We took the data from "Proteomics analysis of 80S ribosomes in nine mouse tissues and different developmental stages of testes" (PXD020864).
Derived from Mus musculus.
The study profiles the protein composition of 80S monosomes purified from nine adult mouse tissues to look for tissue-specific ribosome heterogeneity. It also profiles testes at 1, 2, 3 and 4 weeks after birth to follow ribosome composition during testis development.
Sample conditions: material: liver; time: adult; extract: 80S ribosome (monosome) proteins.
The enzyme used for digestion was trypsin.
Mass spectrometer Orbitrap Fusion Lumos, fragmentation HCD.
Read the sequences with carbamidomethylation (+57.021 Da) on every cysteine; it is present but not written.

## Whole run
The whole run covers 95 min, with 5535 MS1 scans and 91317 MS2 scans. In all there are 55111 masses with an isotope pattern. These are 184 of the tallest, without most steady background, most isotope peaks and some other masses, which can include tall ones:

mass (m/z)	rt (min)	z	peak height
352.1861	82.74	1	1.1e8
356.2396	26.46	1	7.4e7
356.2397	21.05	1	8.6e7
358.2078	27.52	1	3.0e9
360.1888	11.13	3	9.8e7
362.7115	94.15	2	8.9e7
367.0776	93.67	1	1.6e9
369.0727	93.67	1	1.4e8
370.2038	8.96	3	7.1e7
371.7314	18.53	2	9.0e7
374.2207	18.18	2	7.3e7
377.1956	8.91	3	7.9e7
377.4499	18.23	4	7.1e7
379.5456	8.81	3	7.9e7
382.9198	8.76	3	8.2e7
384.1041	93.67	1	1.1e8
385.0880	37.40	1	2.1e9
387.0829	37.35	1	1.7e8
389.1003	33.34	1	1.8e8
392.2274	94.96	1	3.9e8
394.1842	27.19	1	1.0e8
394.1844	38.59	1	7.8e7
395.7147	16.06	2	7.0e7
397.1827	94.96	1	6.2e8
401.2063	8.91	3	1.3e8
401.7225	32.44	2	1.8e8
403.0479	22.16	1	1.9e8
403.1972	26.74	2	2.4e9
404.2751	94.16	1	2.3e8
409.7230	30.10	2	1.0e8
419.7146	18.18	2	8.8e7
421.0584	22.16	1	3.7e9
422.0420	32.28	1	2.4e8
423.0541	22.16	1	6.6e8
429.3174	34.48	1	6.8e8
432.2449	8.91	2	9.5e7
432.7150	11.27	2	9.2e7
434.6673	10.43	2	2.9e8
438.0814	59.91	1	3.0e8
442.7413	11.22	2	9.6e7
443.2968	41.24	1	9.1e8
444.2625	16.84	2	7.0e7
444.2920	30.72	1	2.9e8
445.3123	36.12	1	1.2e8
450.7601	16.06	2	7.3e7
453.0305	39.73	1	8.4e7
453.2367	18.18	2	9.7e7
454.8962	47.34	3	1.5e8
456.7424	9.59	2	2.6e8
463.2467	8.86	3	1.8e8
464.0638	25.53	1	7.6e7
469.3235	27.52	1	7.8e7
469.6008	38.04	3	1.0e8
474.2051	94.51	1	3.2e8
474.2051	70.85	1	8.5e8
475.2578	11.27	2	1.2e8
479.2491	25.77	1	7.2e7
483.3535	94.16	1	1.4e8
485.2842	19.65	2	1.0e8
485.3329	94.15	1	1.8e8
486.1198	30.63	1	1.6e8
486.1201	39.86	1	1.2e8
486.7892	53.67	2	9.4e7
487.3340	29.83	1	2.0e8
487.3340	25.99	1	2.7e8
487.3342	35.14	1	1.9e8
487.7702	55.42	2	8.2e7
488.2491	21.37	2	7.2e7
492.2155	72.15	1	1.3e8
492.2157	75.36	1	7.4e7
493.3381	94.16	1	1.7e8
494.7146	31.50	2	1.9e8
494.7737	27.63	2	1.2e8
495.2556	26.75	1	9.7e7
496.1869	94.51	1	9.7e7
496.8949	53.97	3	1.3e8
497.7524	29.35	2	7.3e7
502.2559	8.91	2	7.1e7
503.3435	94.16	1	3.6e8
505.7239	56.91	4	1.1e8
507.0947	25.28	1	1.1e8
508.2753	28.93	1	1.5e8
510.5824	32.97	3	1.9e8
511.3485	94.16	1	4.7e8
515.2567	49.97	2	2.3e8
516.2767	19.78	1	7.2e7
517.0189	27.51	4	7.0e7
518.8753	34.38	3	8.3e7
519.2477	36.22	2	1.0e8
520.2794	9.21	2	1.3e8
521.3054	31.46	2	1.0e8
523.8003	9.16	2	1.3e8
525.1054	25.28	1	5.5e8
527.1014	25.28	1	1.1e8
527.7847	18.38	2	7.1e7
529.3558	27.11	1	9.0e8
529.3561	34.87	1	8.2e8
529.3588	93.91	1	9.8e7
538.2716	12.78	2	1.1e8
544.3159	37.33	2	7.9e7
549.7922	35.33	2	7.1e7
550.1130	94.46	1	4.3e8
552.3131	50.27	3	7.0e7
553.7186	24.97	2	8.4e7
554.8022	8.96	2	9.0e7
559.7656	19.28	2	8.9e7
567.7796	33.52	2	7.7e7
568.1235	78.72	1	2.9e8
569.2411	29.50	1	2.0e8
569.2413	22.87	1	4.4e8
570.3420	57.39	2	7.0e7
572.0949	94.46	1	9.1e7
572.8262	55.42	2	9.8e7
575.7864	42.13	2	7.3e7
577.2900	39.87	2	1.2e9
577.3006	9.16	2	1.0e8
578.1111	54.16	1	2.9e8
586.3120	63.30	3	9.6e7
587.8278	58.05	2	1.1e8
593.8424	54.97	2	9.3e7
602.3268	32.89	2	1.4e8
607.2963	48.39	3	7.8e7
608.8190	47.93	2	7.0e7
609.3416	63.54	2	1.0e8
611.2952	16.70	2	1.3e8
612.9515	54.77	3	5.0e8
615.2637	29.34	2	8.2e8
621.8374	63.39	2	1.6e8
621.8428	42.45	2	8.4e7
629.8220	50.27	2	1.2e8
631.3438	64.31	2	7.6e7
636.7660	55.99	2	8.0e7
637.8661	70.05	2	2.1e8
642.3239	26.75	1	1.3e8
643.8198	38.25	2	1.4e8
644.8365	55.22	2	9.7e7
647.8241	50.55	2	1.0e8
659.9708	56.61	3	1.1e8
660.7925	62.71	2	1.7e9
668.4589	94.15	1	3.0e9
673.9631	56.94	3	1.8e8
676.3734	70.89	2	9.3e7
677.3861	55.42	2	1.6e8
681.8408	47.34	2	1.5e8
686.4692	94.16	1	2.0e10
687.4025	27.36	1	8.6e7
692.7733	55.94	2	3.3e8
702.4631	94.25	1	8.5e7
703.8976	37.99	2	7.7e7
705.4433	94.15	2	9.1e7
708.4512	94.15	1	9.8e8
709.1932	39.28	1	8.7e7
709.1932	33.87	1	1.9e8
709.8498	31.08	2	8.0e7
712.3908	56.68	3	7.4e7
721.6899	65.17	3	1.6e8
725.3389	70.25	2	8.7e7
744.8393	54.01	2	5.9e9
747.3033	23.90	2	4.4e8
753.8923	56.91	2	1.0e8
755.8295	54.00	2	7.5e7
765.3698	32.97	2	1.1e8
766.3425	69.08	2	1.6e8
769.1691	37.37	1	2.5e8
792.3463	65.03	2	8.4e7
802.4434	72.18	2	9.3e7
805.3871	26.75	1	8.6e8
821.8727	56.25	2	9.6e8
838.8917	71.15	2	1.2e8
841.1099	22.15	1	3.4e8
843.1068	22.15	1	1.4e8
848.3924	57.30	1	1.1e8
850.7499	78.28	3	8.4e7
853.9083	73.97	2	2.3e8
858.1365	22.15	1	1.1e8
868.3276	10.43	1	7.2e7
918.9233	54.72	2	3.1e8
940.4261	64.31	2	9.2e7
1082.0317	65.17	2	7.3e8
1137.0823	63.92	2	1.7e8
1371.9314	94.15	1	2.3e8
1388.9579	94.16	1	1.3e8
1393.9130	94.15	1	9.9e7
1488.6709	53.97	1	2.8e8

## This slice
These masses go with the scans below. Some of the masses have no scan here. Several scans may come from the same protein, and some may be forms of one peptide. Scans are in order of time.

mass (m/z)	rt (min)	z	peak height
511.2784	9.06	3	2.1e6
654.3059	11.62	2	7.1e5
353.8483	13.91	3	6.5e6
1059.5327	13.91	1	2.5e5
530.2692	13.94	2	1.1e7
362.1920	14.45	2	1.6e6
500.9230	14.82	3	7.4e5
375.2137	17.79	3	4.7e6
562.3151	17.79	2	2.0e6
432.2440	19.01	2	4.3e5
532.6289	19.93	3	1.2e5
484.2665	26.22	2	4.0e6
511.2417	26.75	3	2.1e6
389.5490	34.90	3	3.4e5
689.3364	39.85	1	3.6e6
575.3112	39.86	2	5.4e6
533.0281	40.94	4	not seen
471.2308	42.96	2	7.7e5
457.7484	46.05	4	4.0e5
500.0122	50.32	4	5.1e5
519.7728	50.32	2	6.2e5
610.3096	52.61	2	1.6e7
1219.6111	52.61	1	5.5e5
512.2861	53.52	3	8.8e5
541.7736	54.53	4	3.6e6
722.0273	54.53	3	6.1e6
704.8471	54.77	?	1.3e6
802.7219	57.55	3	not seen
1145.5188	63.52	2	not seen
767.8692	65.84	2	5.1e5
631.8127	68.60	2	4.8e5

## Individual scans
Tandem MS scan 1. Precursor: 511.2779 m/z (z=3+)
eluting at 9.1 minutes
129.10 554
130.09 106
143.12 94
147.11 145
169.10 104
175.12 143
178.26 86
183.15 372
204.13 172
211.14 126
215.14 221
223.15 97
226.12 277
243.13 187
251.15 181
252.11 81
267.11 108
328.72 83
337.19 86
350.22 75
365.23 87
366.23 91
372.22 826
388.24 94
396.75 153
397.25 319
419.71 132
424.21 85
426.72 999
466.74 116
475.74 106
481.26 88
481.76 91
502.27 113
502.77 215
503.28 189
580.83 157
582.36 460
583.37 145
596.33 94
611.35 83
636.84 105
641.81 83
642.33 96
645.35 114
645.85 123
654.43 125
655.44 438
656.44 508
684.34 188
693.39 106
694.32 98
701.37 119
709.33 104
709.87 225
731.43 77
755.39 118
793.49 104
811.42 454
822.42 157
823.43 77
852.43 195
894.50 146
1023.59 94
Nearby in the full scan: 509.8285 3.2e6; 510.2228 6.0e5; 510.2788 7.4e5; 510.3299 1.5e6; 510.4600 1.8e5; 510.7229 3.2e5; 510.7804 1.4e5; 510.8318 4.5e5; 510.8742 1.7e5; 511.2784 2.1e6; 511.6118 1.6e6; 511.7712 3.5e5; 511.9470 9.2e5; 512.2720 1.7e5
Matches:
- IEEHNAKQPLPQK (firm, 99%)
Explained peaks: 372.22 = y3, 129.10 = y1-H2O, 582.36 = y5, 709.87 = y12^2, 215.14 = a2, 243.13 = b2, 580.83 = y10^2, 822.42 = b7, 147.11 = y1, 645.85 = y11^2+i, 466.74 = b8-H2O^2, 645.35 = y11^2, 130.09 = y1-NH3, 693.39 = y6-NH3, 475.74 = b8^2, 636.84 = y11-NH3^2, 694.32 = b6, 1023.59 = y9

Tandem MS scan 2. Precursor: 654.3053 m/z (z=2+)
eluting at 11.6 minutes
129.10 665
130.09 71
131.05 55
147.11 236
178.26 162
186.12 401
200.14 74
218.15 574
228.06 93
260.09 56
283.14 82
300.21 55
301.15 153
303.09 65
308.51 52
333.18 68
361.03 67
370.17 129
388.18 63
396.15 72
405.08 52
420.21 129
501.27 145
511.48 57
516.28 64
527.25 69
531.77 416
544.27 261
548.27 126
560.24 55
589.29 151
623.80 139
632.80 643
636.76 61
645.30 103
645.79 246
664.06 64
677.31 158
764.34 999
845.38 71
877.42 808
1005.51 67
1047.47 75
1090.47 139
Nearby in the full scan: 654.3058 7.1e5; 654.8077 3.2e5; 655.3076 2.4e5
Matches:
- (carb)-SDGKISEQSDAK (good, 90%)
Explained peaks: 764.34 = y7, 877.42 = y8, 129.10 = y1-H2O, 218.15 = y2, 531.77 = y10^2, 186.12 = internal-GK, 544.27 = b5, 645.79 = precursor-NH3^2, 147.11 = y1, 677.31 = y6, 301.15 = internal-DGK, 589.29 = y11^2, 1090.47 = b10, 420.21 = y4, 548.27 = y5, 645.30 = precursor-H2O^2, 228.06 = b2-H2O, 200.14 = y2-H2O, 130.09 = y1-NH3, 527.25 = b5-NH3, 333.18 = y3, 303.09 = b3, 516.28 = a5, 131.05 = b1

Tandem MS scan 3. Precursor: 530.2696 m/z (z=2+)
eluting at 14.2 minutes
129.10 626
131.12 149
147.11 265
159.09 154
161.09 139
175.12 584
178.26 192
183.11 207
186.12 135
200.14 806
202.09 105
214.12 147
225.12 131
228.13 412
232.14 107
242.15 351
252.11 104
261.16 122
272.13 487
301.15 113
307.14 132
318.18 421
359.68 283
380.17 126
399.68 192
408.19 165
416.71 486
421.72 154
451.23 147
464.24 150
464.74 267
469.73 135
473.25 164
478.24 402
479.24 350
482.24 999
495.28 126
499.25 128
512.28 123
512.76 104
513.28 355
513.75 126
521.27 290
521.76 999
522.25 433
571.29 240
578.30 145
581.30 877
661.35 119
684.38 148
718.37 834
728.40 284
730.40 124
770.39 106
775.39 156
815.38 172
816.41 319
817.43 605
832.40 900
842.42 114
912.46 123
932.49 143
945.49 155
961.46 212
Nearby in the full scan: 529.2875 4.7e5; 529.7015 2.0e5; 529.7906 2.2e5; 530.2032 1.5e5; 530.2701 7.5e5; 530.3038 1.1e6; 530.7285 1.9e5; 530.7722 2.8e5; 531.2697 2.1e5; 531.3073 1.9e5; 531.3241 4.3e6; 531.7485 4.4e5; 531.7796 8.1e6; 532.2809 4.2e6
Matches:
- NLNHVSYGR (firm, 99%)
Explained peaks: 482.24 = y4, 521.76 = precursor-NH3^2, 832.40 = y7, 581.30 = y5, 718.37 = y6, 200.14 = a2, 175.12 = y1, 416.71 = y7^2, 228.13 = b2, 479.24 = b4, 521.27 = precursor-H2O^2, 359.68 = y6^2, 464.74 = y8-NH3^2, 815.38 = y7-NH3, 408.19 = y7-NH3^2, 473.25 = y8^2, 945.49 = y8, 464.24 = y8-H2O^2, 578.30 = b5, 232.14 = y2, 252.11 = internal-NH

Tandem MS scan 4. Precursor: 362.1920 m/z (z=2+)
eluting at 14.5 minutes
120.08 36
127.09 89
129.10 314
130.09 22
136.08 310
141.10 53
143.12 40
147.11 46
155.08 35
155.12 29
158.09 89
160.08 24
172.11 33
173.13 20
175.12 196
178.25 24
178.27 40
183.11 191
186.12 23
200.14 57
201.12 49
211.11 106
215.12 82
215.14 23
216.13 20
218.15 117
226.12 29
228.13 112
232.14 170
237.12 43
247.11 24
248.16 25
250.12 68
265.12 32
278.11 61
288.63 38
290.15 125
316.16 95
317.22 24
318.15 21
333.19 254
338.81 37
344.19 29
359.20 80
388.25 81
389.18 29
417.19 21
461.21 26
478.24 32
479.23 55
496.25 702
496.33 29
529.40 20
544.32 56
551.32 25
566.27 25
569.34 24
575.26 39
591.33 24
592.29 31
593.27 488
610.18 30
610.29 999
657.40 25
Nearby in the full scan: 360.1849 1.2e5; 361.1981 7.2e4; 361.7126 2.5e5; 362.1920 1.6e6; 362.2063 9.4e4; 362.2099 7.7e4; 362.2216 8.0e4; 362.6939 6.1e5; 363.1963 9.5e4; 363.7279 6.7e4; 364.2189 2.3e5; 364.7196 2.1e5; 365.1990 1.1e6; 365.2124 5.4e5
Matches: no reliable match

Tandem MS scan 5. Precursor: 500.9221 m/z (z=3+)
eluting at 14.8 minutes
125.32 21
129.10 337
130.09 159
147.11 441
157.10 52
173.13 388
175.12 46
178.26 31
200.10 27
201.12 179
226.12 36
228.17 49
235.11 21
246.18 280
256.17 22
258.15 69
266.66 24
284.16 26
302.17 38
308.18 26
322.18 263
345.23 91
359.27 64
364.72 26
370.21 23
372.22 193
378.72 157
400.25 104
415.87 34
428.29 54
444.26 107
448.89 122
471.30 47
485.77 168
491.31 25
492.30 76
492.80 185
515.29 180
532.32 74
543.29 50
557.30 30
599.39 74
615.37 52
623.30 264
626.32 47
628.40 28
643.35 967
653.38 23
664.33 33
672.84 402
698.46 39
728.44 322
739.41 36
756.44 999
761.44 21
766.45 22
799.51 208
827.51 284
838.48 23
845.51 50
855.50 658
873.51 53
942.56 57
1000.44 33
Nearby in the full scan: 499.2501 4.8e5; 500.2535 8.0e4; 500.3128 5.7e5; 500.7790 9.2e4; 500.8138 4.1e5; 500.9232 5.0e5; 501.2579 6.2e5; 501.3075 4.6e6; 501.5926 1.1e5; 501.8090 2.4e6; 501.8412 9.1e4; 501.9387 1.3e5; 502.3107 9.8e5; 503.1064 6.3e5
Matches:
- GVVCDKREPDGIR (firm, 99%)
Explained peaks: 672.84 = y11^2, 129.10 = a2, 623.30 = y10^2, 485.77 = y8^2, 448.89 = y11^3, 345.23 = y3, 157.10 = b2, 543.29 = y9^2, 228.17 = a3, 175.12 = y1, 415.87 = y10^3, 664.33 = y11-NH3^2, 557.30 = y5, 256.17 = b3
Further peaks fit a co-eluting peptide: RSTVAQLVK, charge 2, m/z 501.31; its peaks: 147.11 = y1, 246.18 = y2, 359.27 = y3, 444.26 = b4, 515.29 = b5, 643.35 = b6, 756.44 = b7, 845.51 = y8, 855.50 = b8

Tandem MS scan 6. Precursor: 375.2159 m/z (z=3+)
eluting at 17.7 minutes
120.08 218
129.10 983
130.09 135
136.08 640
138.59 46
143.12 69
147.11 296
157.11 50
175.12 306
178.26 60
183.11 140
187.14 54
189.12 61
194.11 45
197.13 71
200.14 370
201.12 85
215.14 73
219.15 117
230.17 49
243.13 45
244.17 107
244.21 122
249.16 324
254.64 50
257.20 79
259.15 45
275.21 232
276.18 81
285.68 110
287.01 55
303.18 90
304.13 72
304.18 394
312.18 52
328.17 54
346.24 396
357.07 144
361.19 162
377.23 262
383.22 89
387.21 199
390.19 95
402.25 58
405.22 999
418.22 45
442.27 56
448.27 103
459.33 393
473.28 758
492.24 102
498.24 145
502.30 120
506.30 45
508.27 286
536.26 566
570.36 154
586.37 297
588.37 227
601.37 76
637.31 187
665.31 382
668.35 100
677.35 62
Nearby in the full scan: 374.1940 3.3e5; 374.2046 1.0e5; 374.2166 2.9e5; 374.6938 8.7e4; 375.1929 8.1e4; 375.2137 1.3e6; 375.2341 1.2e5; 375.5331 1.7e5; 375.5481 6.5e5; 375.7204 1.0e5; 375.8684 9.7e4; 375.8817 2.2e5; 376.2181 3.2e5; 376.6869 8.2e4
Matches:
- RFTMELAKK (good, 90%)
Explained peaks: 405.22 = b3, 129.10 = y1-H2O, 536.26 = b4, 346.24 = y3, 304.18 = b2, 459.33 = y4, 665.31 = b5, 200.14 = internal-AK, 147.11 = y1, 508.27 = a4, 377.23 = a3, 275.21 = y2, 588.37 = y5, 120.08 = imm. F, 387.21 = b3-H2O, 637.31 = a5, 570.36 = y5-H2O, 130.09 = y1-NH3, 285.68 = y5-H2O^2, 276.18 = a2, 257.20 = y2-H2O, 215.14 = internal-EL-CO, 442.27 = internal-ELAK, 230.17 = y4^2, 243.13 = internal-EL, 194.11 = b3-H2O^2

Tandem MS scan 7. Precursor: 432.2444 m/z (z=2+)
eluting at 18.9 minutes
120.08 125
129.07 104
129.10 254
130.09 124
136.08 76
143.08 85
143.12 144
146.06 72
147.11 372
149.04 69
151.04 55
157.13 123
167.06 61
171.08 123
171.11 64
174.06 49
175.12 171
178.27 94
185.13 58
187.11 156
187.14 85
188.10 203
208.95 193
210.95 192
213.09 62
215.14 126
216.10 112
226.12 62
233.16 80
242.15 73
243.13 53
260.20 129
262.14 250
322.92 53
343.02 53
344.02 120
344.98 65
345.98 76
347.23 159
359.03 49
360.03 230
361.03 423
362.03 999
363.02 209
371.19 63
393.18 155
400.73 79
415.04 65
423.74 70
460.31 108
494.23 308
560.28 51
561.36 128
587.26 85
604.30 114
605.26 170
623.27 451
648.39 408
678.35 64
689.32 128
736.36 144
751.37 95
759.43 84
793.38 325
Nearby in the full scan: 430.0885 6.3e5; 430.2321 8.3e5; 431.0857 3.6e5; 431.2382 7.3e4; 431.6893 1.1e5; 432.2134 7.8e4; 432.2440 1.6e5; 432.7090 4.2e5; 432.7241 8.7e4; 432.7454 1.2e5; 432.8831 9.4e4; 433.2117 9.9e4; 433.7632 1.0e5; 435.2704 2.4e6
Matches:
- NTSTLSLK (firm, 99%)
Explained peaks: 648.39 = y6, 147.11 = y1, 129.10 = y1-H2O, 188.10 = a2, 347.23 = y3, 260.20 = y2, 561.36 = y5, 130.09 = y1-NH3, 216.10 = b2, 460.31 = y4, 423.74 = precursor-NH3^2

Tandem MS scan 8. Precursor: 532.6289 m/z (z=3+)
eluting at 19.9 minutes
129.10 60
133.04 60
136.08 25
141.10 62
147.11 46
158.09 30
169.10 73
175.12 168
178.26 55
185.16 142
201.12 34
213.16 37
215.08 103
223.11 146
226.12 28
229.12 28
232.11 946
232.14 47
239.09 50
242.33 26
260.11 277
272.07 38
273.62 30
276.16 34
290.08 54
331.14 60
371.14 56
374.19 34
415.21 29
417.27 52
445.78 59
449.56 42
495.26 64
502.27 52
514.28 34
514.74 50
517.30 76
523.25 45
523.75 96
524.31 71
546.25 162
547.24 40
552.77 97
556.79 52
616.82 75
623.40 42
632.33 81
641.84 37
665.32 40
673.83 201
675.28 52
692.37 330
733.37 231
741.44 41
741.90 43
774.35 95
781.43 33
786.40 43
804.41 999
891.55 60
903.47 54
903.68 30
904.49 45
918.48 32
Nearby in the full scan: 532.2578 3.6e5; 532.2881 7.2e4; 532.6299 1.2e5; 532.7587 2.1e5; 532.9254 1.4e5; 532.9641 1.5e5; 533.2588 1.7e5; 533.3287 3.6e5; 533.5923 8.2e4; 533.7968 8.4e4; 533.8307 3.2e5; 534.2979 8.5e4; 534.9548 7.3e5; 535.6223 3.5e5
Matches:
- LVTGIGHHVQELHR (firm, 99%)
Explained peaks: 692.37 = y12^2, 733.37 = y13-NH3^2, 175.12 = y1, 185.16 = a2, 556.79 = y9^2, 741.90 = y13^2, 641.84 = y11^2, 213.16 = b2, 781.43 = y6, 918.48 = y7, 158.09 = y1-NH3
Further peaks fit a co-eluting peptide: CVATDQLEK, charge 2, m/z 532.26; its peaks: 147.11 = y1, 260.11 = b2, 331.14 = b3, 517.30 = y4, 632.33 = y5, 675.28 = b6, 804.41 = y7

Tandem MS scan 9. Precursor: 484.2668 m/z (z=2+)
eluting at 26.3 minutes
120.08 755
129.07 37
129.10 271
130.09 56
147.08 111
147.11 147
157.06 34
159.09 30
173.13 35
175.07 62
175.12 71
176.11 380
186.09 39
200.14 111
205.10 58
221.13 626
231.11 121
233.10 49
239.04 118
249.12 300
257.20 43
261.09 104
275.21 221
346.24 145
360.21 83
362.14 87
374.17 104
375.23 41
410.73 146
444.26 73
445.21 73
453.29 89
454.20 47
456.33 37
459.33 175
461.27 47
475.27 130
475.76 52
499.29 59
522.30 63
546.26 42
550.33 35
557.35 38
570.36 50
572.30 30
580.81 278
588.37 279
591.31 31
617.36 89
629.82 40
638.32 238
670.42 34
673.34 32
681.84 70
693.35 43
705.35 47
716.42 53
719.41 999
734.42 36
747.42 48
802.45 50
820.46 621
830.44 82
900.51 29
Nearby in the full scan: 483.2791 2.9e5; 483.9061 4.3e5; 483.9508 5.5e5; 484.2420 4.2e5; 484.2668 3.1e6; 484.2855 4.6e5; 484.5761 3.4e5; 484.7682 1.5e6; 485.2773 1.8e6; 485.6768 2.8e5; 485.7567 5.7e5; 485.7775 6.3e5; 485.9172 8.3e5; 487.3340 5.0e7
Relative to scan 6, the neutral mass is about 156.11 Da lighter. Shared peaks include scan 6's y1, y2, y3, y4 and y5. Shifted by that mass: that scan's b3 to 249.12 (b2 here).
Matches:
- FTMELAKK (firm, 99%)
Explained peaks: 719.41 = y6, 120.08 = imm. F, 221.13 = a2, 820.46 = y7, 249.12 = b2, 588.37 = y5, 129.10 = y1-H2O, 275.21 = y2, 459.33 = y4, 147.11 = y1, 410.73 = y7^2, 346.24 = y3, 231.11 = b2-H2O, 200.14 = internal-AK, 374.17 = internal-MEL, 261.09 = internal-ME, 360.21 = y6^2, 445.21 = internal-MELA, 205.10 = internal-TM-CO, 130.09 = y1-NH3, 802.45 = y7-H2O, 570.36 = y5-H2O, 233.10 = internal-TM, 257.20 = y2-H2O

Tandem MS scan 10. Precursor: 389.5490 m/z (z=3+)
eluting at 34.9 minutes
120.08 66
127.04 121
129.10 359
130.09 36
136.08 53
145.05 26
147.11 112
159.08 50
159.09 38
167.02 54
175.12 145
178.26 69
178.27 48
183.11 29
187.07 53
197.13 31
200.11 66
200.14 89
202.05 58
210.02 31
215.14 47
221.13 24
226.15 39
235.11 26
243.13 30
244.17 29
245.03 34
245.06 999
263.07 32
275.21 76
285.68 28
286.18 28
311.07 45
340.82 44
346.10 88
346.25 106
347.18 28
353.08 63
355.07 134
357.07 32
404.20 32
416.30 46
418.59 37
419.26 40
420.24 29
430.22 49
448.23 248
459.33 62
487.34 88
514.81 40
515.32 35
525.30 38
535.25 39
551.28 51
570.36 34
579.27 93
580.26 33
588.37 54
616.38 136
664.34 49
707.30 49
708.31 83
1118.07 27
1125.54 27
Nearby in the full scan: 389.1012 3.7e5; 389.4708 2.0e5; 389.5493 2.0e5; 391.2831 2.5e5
Compared with scan 6, the neutral mass is about 43.00 Da heavier. The peaks in common include scan 6's y1, y2, y3, y4 and y5. Moved by the same mass: scan 6's b2 to 347.18, b3 to 448.23, b4 to 579.27, b5 to 708.31.
Matches:
- (carb)-RFTMELAKK (good, 85%)
- something unlisted (speculative, 15%)
Explained peaks: 129.10 = y1-H2O, 448.23 = b3, 147.11 = y1, 346.25 = y3, 579.27 = b4, 708.31 = b5, 275.21 = y2, 120.08 = imm. F, 200.11 = b1, 459.33 = y4, 588.37 = y5, 551.28 = a4, 430.22 = b3-H2O, 130.09 = y1-NH3, 570.36 = y5-H2O, 420.24 = a3, 347.18 = b2, 285.68 = y5-H2O^2

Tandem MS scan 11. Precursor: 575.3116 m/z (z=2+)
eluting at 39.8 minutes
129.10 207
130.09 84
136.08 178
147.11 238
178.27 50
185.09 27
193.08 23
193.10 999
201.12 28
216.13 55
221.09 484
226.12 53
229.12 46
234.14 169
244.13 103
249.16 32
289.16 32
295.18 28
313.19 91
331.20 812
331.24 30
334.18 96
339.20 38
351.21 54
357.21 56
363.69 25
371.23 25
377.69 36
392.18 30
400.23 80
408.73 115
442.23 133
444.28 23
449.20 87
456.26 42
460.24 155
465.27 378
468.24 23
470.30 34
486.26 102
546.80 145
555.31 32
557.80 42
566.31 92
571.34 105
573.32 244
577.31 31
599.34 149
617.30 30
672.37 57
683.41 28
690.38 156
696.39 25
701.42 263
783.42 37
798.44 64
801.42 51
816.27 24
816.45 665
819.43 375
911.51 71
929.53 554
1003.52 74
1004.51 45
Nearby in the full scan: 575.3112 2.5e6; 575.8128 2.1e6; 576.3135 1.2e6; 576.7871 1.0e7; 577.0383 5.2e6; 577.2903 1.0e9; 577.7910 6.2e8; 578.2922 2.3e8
Matches:
- GYLDKLEPSK (firm, 99%)
Explained peaks: 193.10 = a2, 331.20 = y3, 816.45 = y7, 929.53 = y8, 221.09 = b2, 465.27 = y8^2, 819.43 = b7, 701.42 = y6, 573.32 = y5, 147.11 = y1, 129.10 = y1-H2O, 136.08 = imm. Y, 234.14 = y2, 690.38 = b6, 460.24 = y4, 546.80 = y9^2, 442.23 = y4-H2O, 408.73 = y7^2, 244.13 = internal-DK, 486.26 = internal-DKLE, 334.18 = b3, 566.31 = precursor-H2O^2, 313.19 = y3-H2O, 449.20 = b4, 130.09 = y1-NH3, 798.44 = y7-H2O, 672.37 = b6-H2O, 357.21 = internal-LDK, 216.13 = y2-H2O, 351.21 = y6^2, 801.42 = b7-H2O, 229.12 = internal-LD, 456.26 = y8-H2O^2, 470.30 = internal-LDKL, 289.16 = b5^2, 392.18 = internal-YLD, 201.12 = internal-LD-CO, 683.41 = y6-H2O, 185.09 = internal-PS, 371.23 = internal-KLE

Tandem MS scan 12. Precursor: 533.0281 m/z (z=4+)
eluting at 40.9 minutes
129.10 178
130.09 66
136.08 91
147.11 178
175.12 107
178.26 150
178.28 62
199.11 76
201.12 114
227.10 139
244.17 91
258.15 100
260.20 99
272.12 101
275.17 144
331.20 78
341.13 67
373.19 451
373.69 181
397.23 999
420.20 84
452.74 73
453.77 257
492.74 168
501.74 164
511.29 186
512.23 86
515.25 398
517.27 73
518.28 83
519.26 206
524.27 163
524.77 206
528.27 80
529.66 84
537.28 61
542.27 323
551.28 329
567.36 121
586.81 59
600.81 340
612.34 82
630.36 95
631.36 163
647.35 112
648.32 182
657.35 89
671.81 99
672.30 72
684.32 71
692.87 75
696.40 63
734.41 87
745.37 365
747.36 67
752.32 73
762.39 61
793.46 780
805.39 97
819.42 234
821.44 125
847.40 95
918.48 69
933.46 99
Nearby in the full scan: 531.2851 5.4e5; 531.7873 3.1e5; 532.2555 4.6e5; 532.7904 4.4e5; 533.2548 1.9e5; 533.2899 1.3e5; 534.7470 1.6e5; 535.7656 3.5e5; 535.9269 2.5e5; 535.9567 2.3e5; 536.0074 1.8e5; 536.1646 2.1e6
Matches:
- ELHAQGHQTVVLAPEVNMR (firm, 99%)
Explained peaks: 373.19 = y6^2, 745.37 = y6, 600.81 = b11^2, 551.28 = b10^2, 542.27 = b10-H2O^2, 519.26 = y4, 648.32 = y5, 492.74 = b9-H2O^2, 501.74 = b9^2, 175.12 = y1, 657.35 = b12^2, 420.20 = y3, 692.87 = b13^2

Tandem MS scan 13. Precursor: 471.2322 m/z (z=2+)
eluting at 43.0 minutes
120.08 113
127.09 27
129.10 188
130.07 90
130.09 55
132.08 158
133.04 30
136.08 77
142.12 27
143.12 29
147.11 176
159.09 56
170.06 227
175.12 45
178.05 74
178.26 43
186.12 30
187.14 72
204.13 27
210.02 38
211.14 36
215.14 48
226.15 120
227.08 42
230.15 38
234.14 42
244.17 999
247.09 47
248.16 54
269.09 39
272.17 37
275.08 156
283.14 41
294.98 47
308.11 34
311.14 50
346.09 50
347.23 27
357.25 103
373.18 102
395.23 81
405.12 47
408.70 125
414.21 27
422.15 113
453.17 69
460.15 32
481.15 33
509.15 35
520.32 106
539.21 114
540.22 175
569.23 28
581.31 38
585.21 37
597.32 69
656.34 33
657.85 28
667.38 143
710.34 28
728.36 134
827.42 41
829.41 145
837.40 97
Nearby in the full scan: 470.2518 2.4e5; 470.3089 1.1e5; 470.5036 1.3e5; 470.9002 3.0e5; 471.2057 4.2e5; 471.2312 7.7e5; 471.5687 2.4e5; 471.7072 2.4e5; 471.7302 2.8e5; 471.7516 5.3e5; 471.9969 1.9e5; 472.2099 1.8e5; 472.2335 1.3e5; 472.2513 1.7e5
Matches:
- NCFYIPK (firm, 99%)
Explained peaks: 244.17 = y2, 129.10 = y1-H2O, 147.11 = y1, 275.08 = b2, 667.38 = y5, 226.15 = y2-H2O, 422.15 = b3, 120.08 = imm. F, 520.32 = y4, 357.25 = y3, 136.08 = imm. Y, 130.09 = y1-NH3, 311.14 = internal-FY, 405.12 = b3-NH3, 247.09 = a2, 827.42 = y6, 283.14 = internal-FY-CO, 585.21 = b4, 211.14 = internal-IP, 308.11 = internal-CF, 133.04 = imm. C(cam), 414.21 = y6^2

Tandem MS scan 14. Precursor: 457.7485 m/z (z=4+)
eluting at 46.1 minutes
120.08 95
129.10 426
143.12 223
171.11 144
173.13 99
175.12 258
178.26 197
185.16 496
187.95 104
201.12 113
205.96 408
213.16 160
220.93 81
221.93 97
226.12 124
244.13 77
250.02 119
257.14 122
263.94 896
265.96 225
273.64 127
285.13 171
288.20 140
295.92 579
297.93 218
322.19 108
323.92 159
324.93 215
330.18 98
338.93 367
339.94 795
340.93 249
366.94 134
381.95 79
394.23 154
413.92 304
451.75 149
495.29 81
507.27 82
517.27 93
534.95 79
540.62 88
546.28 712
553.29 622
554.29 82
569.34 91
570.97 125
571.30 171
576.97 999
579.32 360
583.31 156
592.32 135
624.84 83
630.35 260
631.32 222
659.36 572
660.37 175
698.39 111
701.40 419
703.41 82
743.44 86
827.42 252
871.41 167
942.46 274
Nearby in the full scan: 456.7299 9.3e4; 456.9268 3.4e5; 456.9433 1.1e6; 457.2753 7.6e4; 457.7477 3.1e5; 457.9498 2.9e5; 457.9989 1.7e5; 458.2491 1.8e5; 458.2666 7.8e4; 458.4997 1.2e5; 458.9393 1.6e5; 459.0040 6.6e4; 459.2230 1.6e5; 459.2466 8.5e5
Matches:
- VALRLDEEDKLSHFR (firm, 99%)
Explained peaks: 576.97 = y14^3, 546.28 = y4, 553.29 = y13^3, 659.36 = y5, 175.12 = y1, 827.42 = b14^2, 143.12 = a2, 394.23 = y6^2, 451.75 = y7^2, 171.11 = b2, 273.64 = y4^2, 322.19 = y2, 330.18 = y5^2, 120.08 = imm. F, 507.27 = y8-H2O^2

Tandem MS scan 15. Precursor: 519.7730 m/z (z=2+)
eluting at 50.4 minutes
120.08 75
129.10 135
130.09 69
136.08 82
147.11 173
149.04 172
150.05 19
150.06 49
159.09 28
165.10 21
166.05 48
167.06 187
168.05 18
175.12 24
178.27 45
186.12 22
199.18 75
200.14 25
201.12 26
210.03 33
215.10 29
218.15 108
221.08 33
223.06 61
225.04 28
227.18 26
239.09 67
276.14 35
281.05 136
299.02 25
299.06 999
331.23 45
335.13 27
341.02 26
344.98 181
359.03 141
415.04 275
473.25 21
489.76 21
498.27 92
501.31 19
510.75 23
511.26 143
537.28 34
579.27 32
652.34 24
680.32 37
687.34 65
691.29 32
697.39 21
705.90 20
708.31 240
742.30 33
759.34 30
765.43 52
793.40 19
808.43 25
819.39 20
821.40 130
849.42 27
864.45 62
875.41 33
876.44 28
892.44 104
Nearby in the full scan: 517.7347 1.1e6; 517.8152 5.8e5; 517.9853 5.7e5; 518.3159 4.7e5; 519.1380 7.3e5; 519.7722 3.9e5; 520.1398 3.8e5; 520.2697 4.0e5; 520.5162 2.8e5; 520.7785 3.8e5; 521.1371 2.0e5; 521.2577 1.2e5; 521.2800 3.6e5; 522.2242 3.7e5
Compared with scan 10, the neutral mass is about 128.09 Da lighter. The peaks in common include that scan's b4, b5 and y1. Shifted by that mass: scan 10's y3 to 218.15 (y2 here), y4 to 331.23 (y3 here).
Matches:
- (carb)-RFTMELAK (fair, 70%)
- something unlisted (speculative, 30%)
Explained peaks: 708.31 = b5, 147.11 = y1, 511.26 = precursor-NH3^2, 129.10 = y1-H2O, 821.40 = b6, 218.15 = y2, 892.44 = b7, 120.08 = imm. F, 130.09 = y1-NH3, 331.23 = y3, 680.32 = a5, 875.41 = b7-NH3, 579.27 = b4, 691.29 = b5-NH3, 201.12 = y2-NH3, 200.14 = y2-H2O, 793.40 = a6

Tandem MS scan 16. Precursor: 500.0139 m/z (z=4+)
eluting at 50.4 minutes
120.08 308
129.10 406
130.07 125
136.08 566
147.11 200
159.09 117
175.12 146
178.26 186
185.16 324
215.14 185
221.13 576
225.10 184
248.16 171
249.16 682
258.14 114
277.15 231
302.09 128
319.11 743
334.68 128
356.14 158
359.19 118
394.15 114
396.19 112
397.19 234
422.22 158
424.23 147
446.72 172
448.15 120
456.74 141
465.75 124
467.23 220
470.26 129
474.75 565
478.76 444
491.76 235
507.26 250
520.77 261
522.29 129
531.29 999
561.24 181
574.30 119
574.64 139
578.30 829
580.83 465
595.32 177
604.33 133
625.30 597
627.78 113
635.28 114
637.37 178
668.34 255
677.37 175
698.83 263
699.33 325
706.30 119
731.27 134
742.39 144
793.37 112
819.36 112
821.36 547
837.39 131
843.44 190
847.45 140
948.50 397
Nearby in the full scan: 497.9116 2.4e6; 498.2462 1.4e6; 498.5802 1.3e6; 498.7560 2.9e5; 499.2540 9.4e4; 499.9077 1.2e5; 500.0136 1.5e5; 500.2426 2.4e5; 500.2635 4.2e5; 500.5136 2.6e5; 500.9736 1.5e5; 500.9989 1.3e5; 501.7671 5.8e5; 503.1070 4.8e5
Matches:
- NLNHVSYGRLTFKYER (firm, 99%)
Explained peaks: 578.30 = b5, 136.08 = imm. Y, 478.76 = y7^2, 120.08 = imm. F, 467.23 = y3, 843.44 = y6, 595.32 = y4, 422.22 = y6^2, 175.12 = y1, 742.39 = y5, 847.45 = b14^2, 470.26 = y7-NH3^2

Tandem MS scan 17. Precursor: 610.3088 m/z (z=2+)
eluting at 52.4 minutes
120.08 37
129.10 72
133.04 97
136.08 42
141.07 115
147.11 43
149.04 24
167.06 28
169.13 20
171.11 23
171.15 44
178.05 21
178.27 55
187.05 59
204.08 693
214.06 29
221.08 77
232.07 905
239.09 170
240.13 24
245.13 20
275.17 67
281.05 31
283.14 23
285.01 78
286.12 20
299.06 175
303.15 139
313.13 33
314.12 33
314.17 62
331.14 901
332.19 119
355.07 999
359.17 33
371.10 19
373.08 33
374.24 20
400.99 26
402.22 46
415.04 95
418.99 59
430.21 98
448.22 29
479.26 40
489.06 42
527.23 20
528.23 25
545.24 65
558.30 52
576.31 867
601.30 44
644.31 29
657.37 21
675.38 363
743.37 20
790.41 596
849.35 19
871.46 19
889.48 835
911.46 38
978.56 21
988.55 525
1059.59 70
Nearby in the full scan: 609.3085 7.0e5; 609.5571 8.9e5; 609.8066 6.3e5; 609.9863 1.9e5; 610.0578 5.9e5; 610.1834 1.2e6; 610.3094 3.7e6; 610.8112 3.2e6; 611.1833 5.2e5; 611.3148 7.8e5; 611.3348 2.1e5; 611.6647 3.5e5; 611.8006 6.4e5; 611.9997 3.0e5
Matches:
- CAVVDVPFGGAK (firm, 99%)
Explained peaks: 232.07 = b2, 331.14 = b3, 576.31 = y6, 889.48 = y9, 204.08 = a2, 790.41 = y8, 988.55 = y10, 675.38 = y7, 303.15 = a3, 332.19 = y4, 430.21 = b4, 133.04 = a1, 129.10 = y1-H2O, 1059.59 = y11, 275.17 = y3, 545.24 = b5, 314.17 = internal-VVD, 402.22 = a4, 601.30 = precursor-H2O^2, 147.11 = y1, 479.26 = y5, 120.08 = imm. F, 359.17 = internal-PFGG, 313.13 = b3-H2O, 644.31 = b6, 214.06 = b2-H2O, 171.11 = internal-AV, 527.23 = b5-H2O, 245.13 = internal-PF, 871.46 = y9-H2O

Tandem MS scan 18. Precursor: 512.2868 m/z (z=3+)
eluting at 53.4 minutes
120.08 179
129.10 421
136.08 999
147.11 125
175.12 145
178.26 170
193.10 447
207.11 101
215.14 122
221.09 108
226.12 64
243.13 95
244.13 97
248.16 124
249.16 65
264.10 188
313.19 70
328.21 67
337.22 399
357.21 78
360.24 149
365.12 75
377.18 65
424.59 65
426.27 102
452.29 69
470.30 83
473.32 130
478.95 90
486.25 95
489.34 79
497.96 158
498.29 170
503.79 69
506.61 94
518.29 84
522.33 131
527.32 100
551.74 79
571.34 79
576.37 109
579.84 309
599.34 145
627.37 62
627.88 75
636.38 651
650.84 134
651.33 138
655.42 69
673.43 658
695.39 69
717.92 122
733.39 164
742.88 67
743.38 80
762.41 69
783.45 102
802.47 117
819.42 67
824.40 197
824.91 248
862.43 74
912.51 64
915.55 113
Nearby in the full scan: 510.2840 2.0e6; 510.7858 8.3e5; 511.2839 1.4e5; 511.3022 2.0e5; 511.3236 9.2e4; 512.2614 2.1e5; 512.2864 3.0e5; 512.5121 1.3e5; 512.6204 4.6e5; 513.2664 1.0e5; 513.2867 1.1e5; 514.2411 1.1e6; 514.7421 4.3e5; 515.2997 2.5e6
Matches:
- (carb)-GYLDKLEPSKITK (fair, 80%)
- something unlisted (speculative, 20%)
Explained peaks: 136.08 = imm. Y, 673.43 = y6, 636.38 = y11^2, 129.10 = y1-H2O, 337.22 = y6^2, 579.84 = y10^2, 264.10 = b2, 733.39 = b6, 522.33 = y9^2, 147.11 = y1, 248.16 = y2, 717.92 = y12^2, 215.14 = internal-IT, 802.47 = y7, 915.55 = y8, 576.37 = y5, 426.27 = internal-PSKI, 527.32 = internal-PSKIT, 244.13 = internal-DK, 243.13 = internal-LE, 486.25 = internal-DKLE, 506.61 = precursor-NH3^3, 478.95 = y12^3, 470.30 = internal-LDKL, 489.34 = y4, 357.21 = internal-LDK, 862.43 = b7, 313.19 = internal-PSK, 655.42 = y6-H2O, 328.21 = y6-H2O^2, 424.59 = y11^3, 377.18 = b3, 627.37 = y11-H2O^2

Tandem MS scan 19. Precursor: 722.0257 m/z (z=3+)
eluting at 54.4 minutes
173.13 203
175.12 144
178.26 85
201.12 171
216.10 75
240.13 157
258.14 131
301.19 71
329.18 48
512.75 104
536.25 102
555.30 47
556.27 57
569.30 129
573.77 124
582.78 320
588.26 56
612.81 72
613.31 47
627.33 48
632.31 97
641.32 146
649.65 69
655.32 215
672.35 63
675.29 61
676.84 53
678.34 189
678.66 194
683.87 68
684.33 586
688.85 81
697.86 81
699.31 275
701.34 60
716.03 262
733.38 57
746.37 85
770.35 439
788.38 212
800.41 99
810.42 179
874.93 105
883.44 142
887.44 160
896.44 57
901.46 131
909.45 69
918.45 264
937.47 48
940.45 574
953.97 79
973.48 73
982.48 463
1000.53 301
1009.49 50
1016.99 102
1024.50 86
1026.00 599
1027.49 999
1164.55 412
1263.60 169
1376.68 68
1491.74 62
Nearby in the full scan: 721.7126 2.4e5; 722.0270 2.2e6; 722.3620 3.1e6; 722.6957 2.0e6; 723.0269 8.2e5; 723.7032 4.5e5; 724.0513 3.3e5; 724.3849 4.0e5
Matches:
- ISGASEKDIVHSGLAYTMER (firm, 99%)
Explained peaks: 1027.49 = y9, 1026.00 = y19^2, 684.33 = y19^3, 940.45 = y8, 982.48 = y18^2, 770.35 = y6, 1164.55 = y10, 582.78 = y10^2, 1000.53 = b10, 699.31 = y5, 918.45 = y16^2, 716.03 = precursor-H2O^3, 655.32 = y18^3, 788.38 = b8, 173.13 = a2, 810.42 = y14^2, 201.12 = b2, 1263.60 = y11, 240.13 = b3-H2O, 641.32 = b13^2, 175.12 = y1, 883.44 = y7, 901.46 = b9, 258.14 = b3, 569.30 = b11^2, 573.77 = y10-H2O^2, 874.93 = y15^2, 536.25 = y4, 1016.99 = y19-H2O^2, 632.31 = y11^2, 746.37 = y13^2, 697.86 = b14^2, 688.85 = y12^2, 953.97 = y17^2, 216.10 = internal-SGA, 973.48 = y18-H2O^2, 612.81 = b12^2, 301.19 = a4, 909.45 = y16-H2O^2, 1491.74 = y13, 733.38 = b15^2, 1009.49 = y9-H2O, 329.18 = b4

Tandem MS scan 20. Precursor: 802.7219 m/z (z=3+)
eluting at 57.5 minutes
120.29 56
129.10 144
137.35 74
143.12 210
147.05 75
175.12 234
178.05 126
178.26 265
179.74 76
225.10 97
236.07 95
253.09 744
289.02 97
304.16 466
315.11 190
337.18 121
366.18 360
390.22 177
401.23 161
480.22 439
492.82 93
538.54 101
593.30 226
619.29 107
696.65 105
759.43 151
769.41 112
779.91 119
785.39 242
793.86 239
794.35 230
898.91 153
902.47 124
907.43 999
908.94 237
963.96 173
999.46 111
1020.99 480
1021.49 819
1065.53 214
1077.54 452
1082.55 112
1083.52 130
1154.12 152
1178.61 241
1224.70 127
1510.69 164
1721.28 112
Matches:
- DHINLPGFCGQNPLRGPNDER (good, 90%)
Explained peaks: 907.43 = y16^2, 1021.49 = y18^2+i, 253.09 = b2, 1020.99 = y18^2, 304.16 = y2, 1077.54 = y19^2, 480.22 = b4, 366.18 = b3, 175.12 = y1, 593.30 = b5, 963.96 = y17^2, 898.91 = y16-NH3^2, 225.10 = a2

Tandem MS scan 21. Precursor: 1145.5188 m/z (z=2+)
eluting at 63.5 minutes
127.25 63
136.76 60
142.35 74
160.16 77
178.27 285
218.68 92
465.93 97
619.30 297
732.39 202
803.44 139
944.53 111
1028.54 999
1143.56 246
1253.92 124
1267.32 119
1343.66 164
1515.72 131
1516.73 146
Matches:
- VSTDGAEDGDSLDPQALSEEVR (good, 90%)
Explained peaks: 1028.54 = y9, 619.30 = y5, 1143.56 = y10, 732.39 = y6, 1516.73 = y14+i, 1515.72 = y14

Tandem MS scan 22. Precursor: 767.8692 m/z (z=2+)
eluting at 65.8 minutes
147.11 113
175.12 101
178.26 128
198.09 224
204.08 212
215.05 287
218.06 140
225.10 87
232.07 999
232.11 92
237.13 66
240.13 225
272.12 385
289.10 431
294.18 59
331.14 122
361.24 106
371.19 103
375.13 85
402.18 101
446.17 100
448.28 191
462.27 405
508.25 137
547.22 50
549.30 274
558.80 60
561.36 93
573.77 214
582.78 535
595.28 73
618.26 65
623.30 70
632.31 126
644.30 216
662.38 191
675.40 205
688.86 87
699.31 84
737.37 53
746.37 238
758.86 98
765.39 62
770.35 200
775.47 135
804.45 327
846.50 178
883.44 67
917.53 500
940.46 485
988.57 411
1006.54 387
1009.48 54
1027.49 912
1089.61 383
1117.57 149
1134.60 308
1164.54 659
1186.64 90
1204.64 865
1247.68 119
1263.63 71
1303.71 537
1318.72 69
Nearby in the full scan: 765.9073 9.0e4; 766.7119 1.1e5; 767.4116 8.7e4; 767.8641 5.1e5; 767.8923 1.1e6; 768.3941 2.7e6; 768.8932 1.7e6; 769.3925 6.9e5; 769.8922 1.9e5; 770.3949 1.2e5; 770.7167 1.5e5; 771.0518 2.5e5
Against scan 19, the neutral mass is about 629.33 Da lighter. Recurring here: that scan's y6, y7, y8, y9, y10, y10^2, y11^2 and y12^2. Moved by the same mass: that scan's b10 to 371.19 (b3 here).
Matches:
- (carb)-DIVHSGLAYTMER (fair, 70%)
- something unlisted (speculative, 30%)
Explained peaks: 1027.49 = y9, 1164.54 = y10, 582.78 = y10^2, 940.46 = y8, 272.12 = b2, 573.77 = y10-H2O^2, 770.35 = y6, 508.25 = b4, 632.31 = y11^2, 371.19 = b3, 175.12 = y1, 758.86 = precursor-H2O^2, 688.86 = y12^2, 699.31 = y5, 595.28 = b5, 1263.63 = y11, 623.30 = y11-H2O^2, 883.44 = y7, 765.39 = b7, 1009.48 = y9-H2O

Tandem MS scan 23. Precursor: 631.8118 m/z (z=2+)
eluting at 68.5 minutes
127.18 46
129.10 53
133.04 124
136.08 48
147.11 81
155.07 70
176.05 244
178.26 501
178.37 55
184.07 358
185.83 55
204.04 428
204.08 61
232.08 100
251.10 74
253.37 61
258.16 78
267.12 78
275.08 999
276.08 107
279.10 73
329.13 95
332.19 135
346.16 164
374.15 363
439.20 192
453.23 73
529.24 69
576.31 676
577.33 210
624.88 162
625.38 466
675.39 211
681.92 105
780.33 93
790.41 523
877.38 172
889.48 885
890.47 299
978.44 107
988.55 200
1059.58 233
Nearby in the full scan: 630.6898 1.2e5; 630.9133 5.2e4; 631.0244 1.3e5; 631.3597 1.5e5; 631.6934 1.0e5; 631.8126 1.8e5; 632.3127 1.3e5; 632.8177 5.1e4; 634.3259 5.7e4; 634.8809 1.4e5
Relative to scan 17, this peptide measures about 43.01 Da heavier. Shared peaks include that scan's y1, y4, y6, y7, y8, y9, y10 and y11. Shifted by that mass: that scan's b2 to 275.08, b3 to 374.15.
Matches:
- (carb)-CAVVDVPFGGAK (good, 90%)
Explained peaks: 275.08 = b2, 889.48 = y9, 576.31 = y6, 790.41 = y8, 204.04 = b1, 374.15 = b3, 176.05 = a1, 1059.58 = y11, 675.39 = y7, 988.55 = y10, 346.16 = a3, 332.19 = y4, 133.04 = imm. C(cam), 147.11 = y1, 129.10 = y1-H2O

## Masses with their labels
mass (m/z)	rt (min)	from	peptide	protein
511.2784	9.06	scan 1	IEEHNAKQPLPQK	Khk
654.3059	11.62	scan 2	(carb)-SDGKISEQSDAK	Atp5f1a
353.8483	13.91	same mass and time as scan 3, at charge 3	NLNHVSYGR	Glud1
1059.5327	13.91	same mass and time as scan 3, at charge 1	NLNHVSYGR	Glud1
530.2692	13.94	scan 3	NLNHVSYGR	Glud1
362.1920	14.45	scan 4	no label	-
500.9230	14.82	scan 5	GVVCDKREPDGIR	Kynu
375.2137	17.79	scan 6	RFTMELAKK	Glud1
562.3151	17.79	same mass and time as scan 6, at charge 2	RFTMELAKK	Glud1
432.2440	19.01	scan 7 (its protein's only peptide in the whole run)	NTSTLSLK	Tlcd2 (rests on one peptide)
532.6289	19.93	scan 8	LVTGIGHHVQELHR	Apoa5
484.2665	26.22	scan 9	FTMELAKK	Glud1
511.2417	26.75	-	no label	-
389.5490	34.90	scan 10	(carb)-RFTMELAKK	Glud1
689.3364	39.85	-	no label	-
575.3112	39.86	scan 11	GYLDKLEPSK	Atp5f1a
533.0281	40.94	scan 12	ELHAQGHQTVVLAPEVNMR	Ugt1a5
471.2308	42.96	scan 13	NCFYIPK	Kynu
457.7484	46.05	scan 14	VALRLDEEDKLSHFR	Kynu
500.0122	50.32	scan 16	NLNHVSYGRLTFKYER	Glud1
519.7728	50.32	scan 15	(carb)-RFTMELAK (uncertain)	Glud1, if the peptide is right
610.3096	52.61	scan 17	CAVVDVPFGGAK	Glud1
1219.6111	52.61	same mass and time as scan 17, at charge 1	CAVVDVPFGGAK	Glud1
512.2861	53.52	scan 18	(carb)-GYLDKLEPSKITK (uncertain)	Atp5f1a, if the peptide is right
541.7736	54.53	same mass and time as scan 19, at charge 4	ISGASEKDIVHSGLAYTMER	Glud1
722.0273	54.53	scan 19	ISGASEKDIVHSGLAYTMER	Glud1
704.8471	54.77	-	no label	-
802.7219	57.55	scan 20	DHINLPGFCGQNPLRGPNDER	Pnp
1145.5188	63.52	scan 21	VSTDGAEDGDSLDPQALSEEVR	Apoa5
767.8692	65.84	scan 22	(carb)-DIVHSGLAYTMER (uncertain)	Glud1, if the peptide is right
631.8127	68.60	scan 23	(carb)-CAVVDVPFGGAK	Glud1

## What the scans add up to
- Scans 2 and 11: 2 peptides of ATP synthase F(1) complex subunit alpha, mitochondrial (Atp5f1a, Q03265). These scans cover residues 494-503 and 528-539 of its 553 residues. Scan 18 may belong here too.
- Scans 3, 6, 9, 10, 16, 17, 19 and 23: 6 peptides of Glutamate dehydrogenase 1, mitochondrial (Glud1, P26443). These scans cover residues 172-183, 204-212, 445-460 and 497-516 of its 558 residues. Scans 15 and 22 may belong here too.
- Scans 5, 13 and 14: 3 peptides of Kynureninase (Kynu, Q9CXF0). These scans cover residues 29-50 and 422-434 of its 464 residues.
- Scans 8 and 21: 2 peptides of Apolipoprotein A-V (Apoa5, Q8C7G5). These scans cover residues 193-206 and 258-279 of its 368 residues.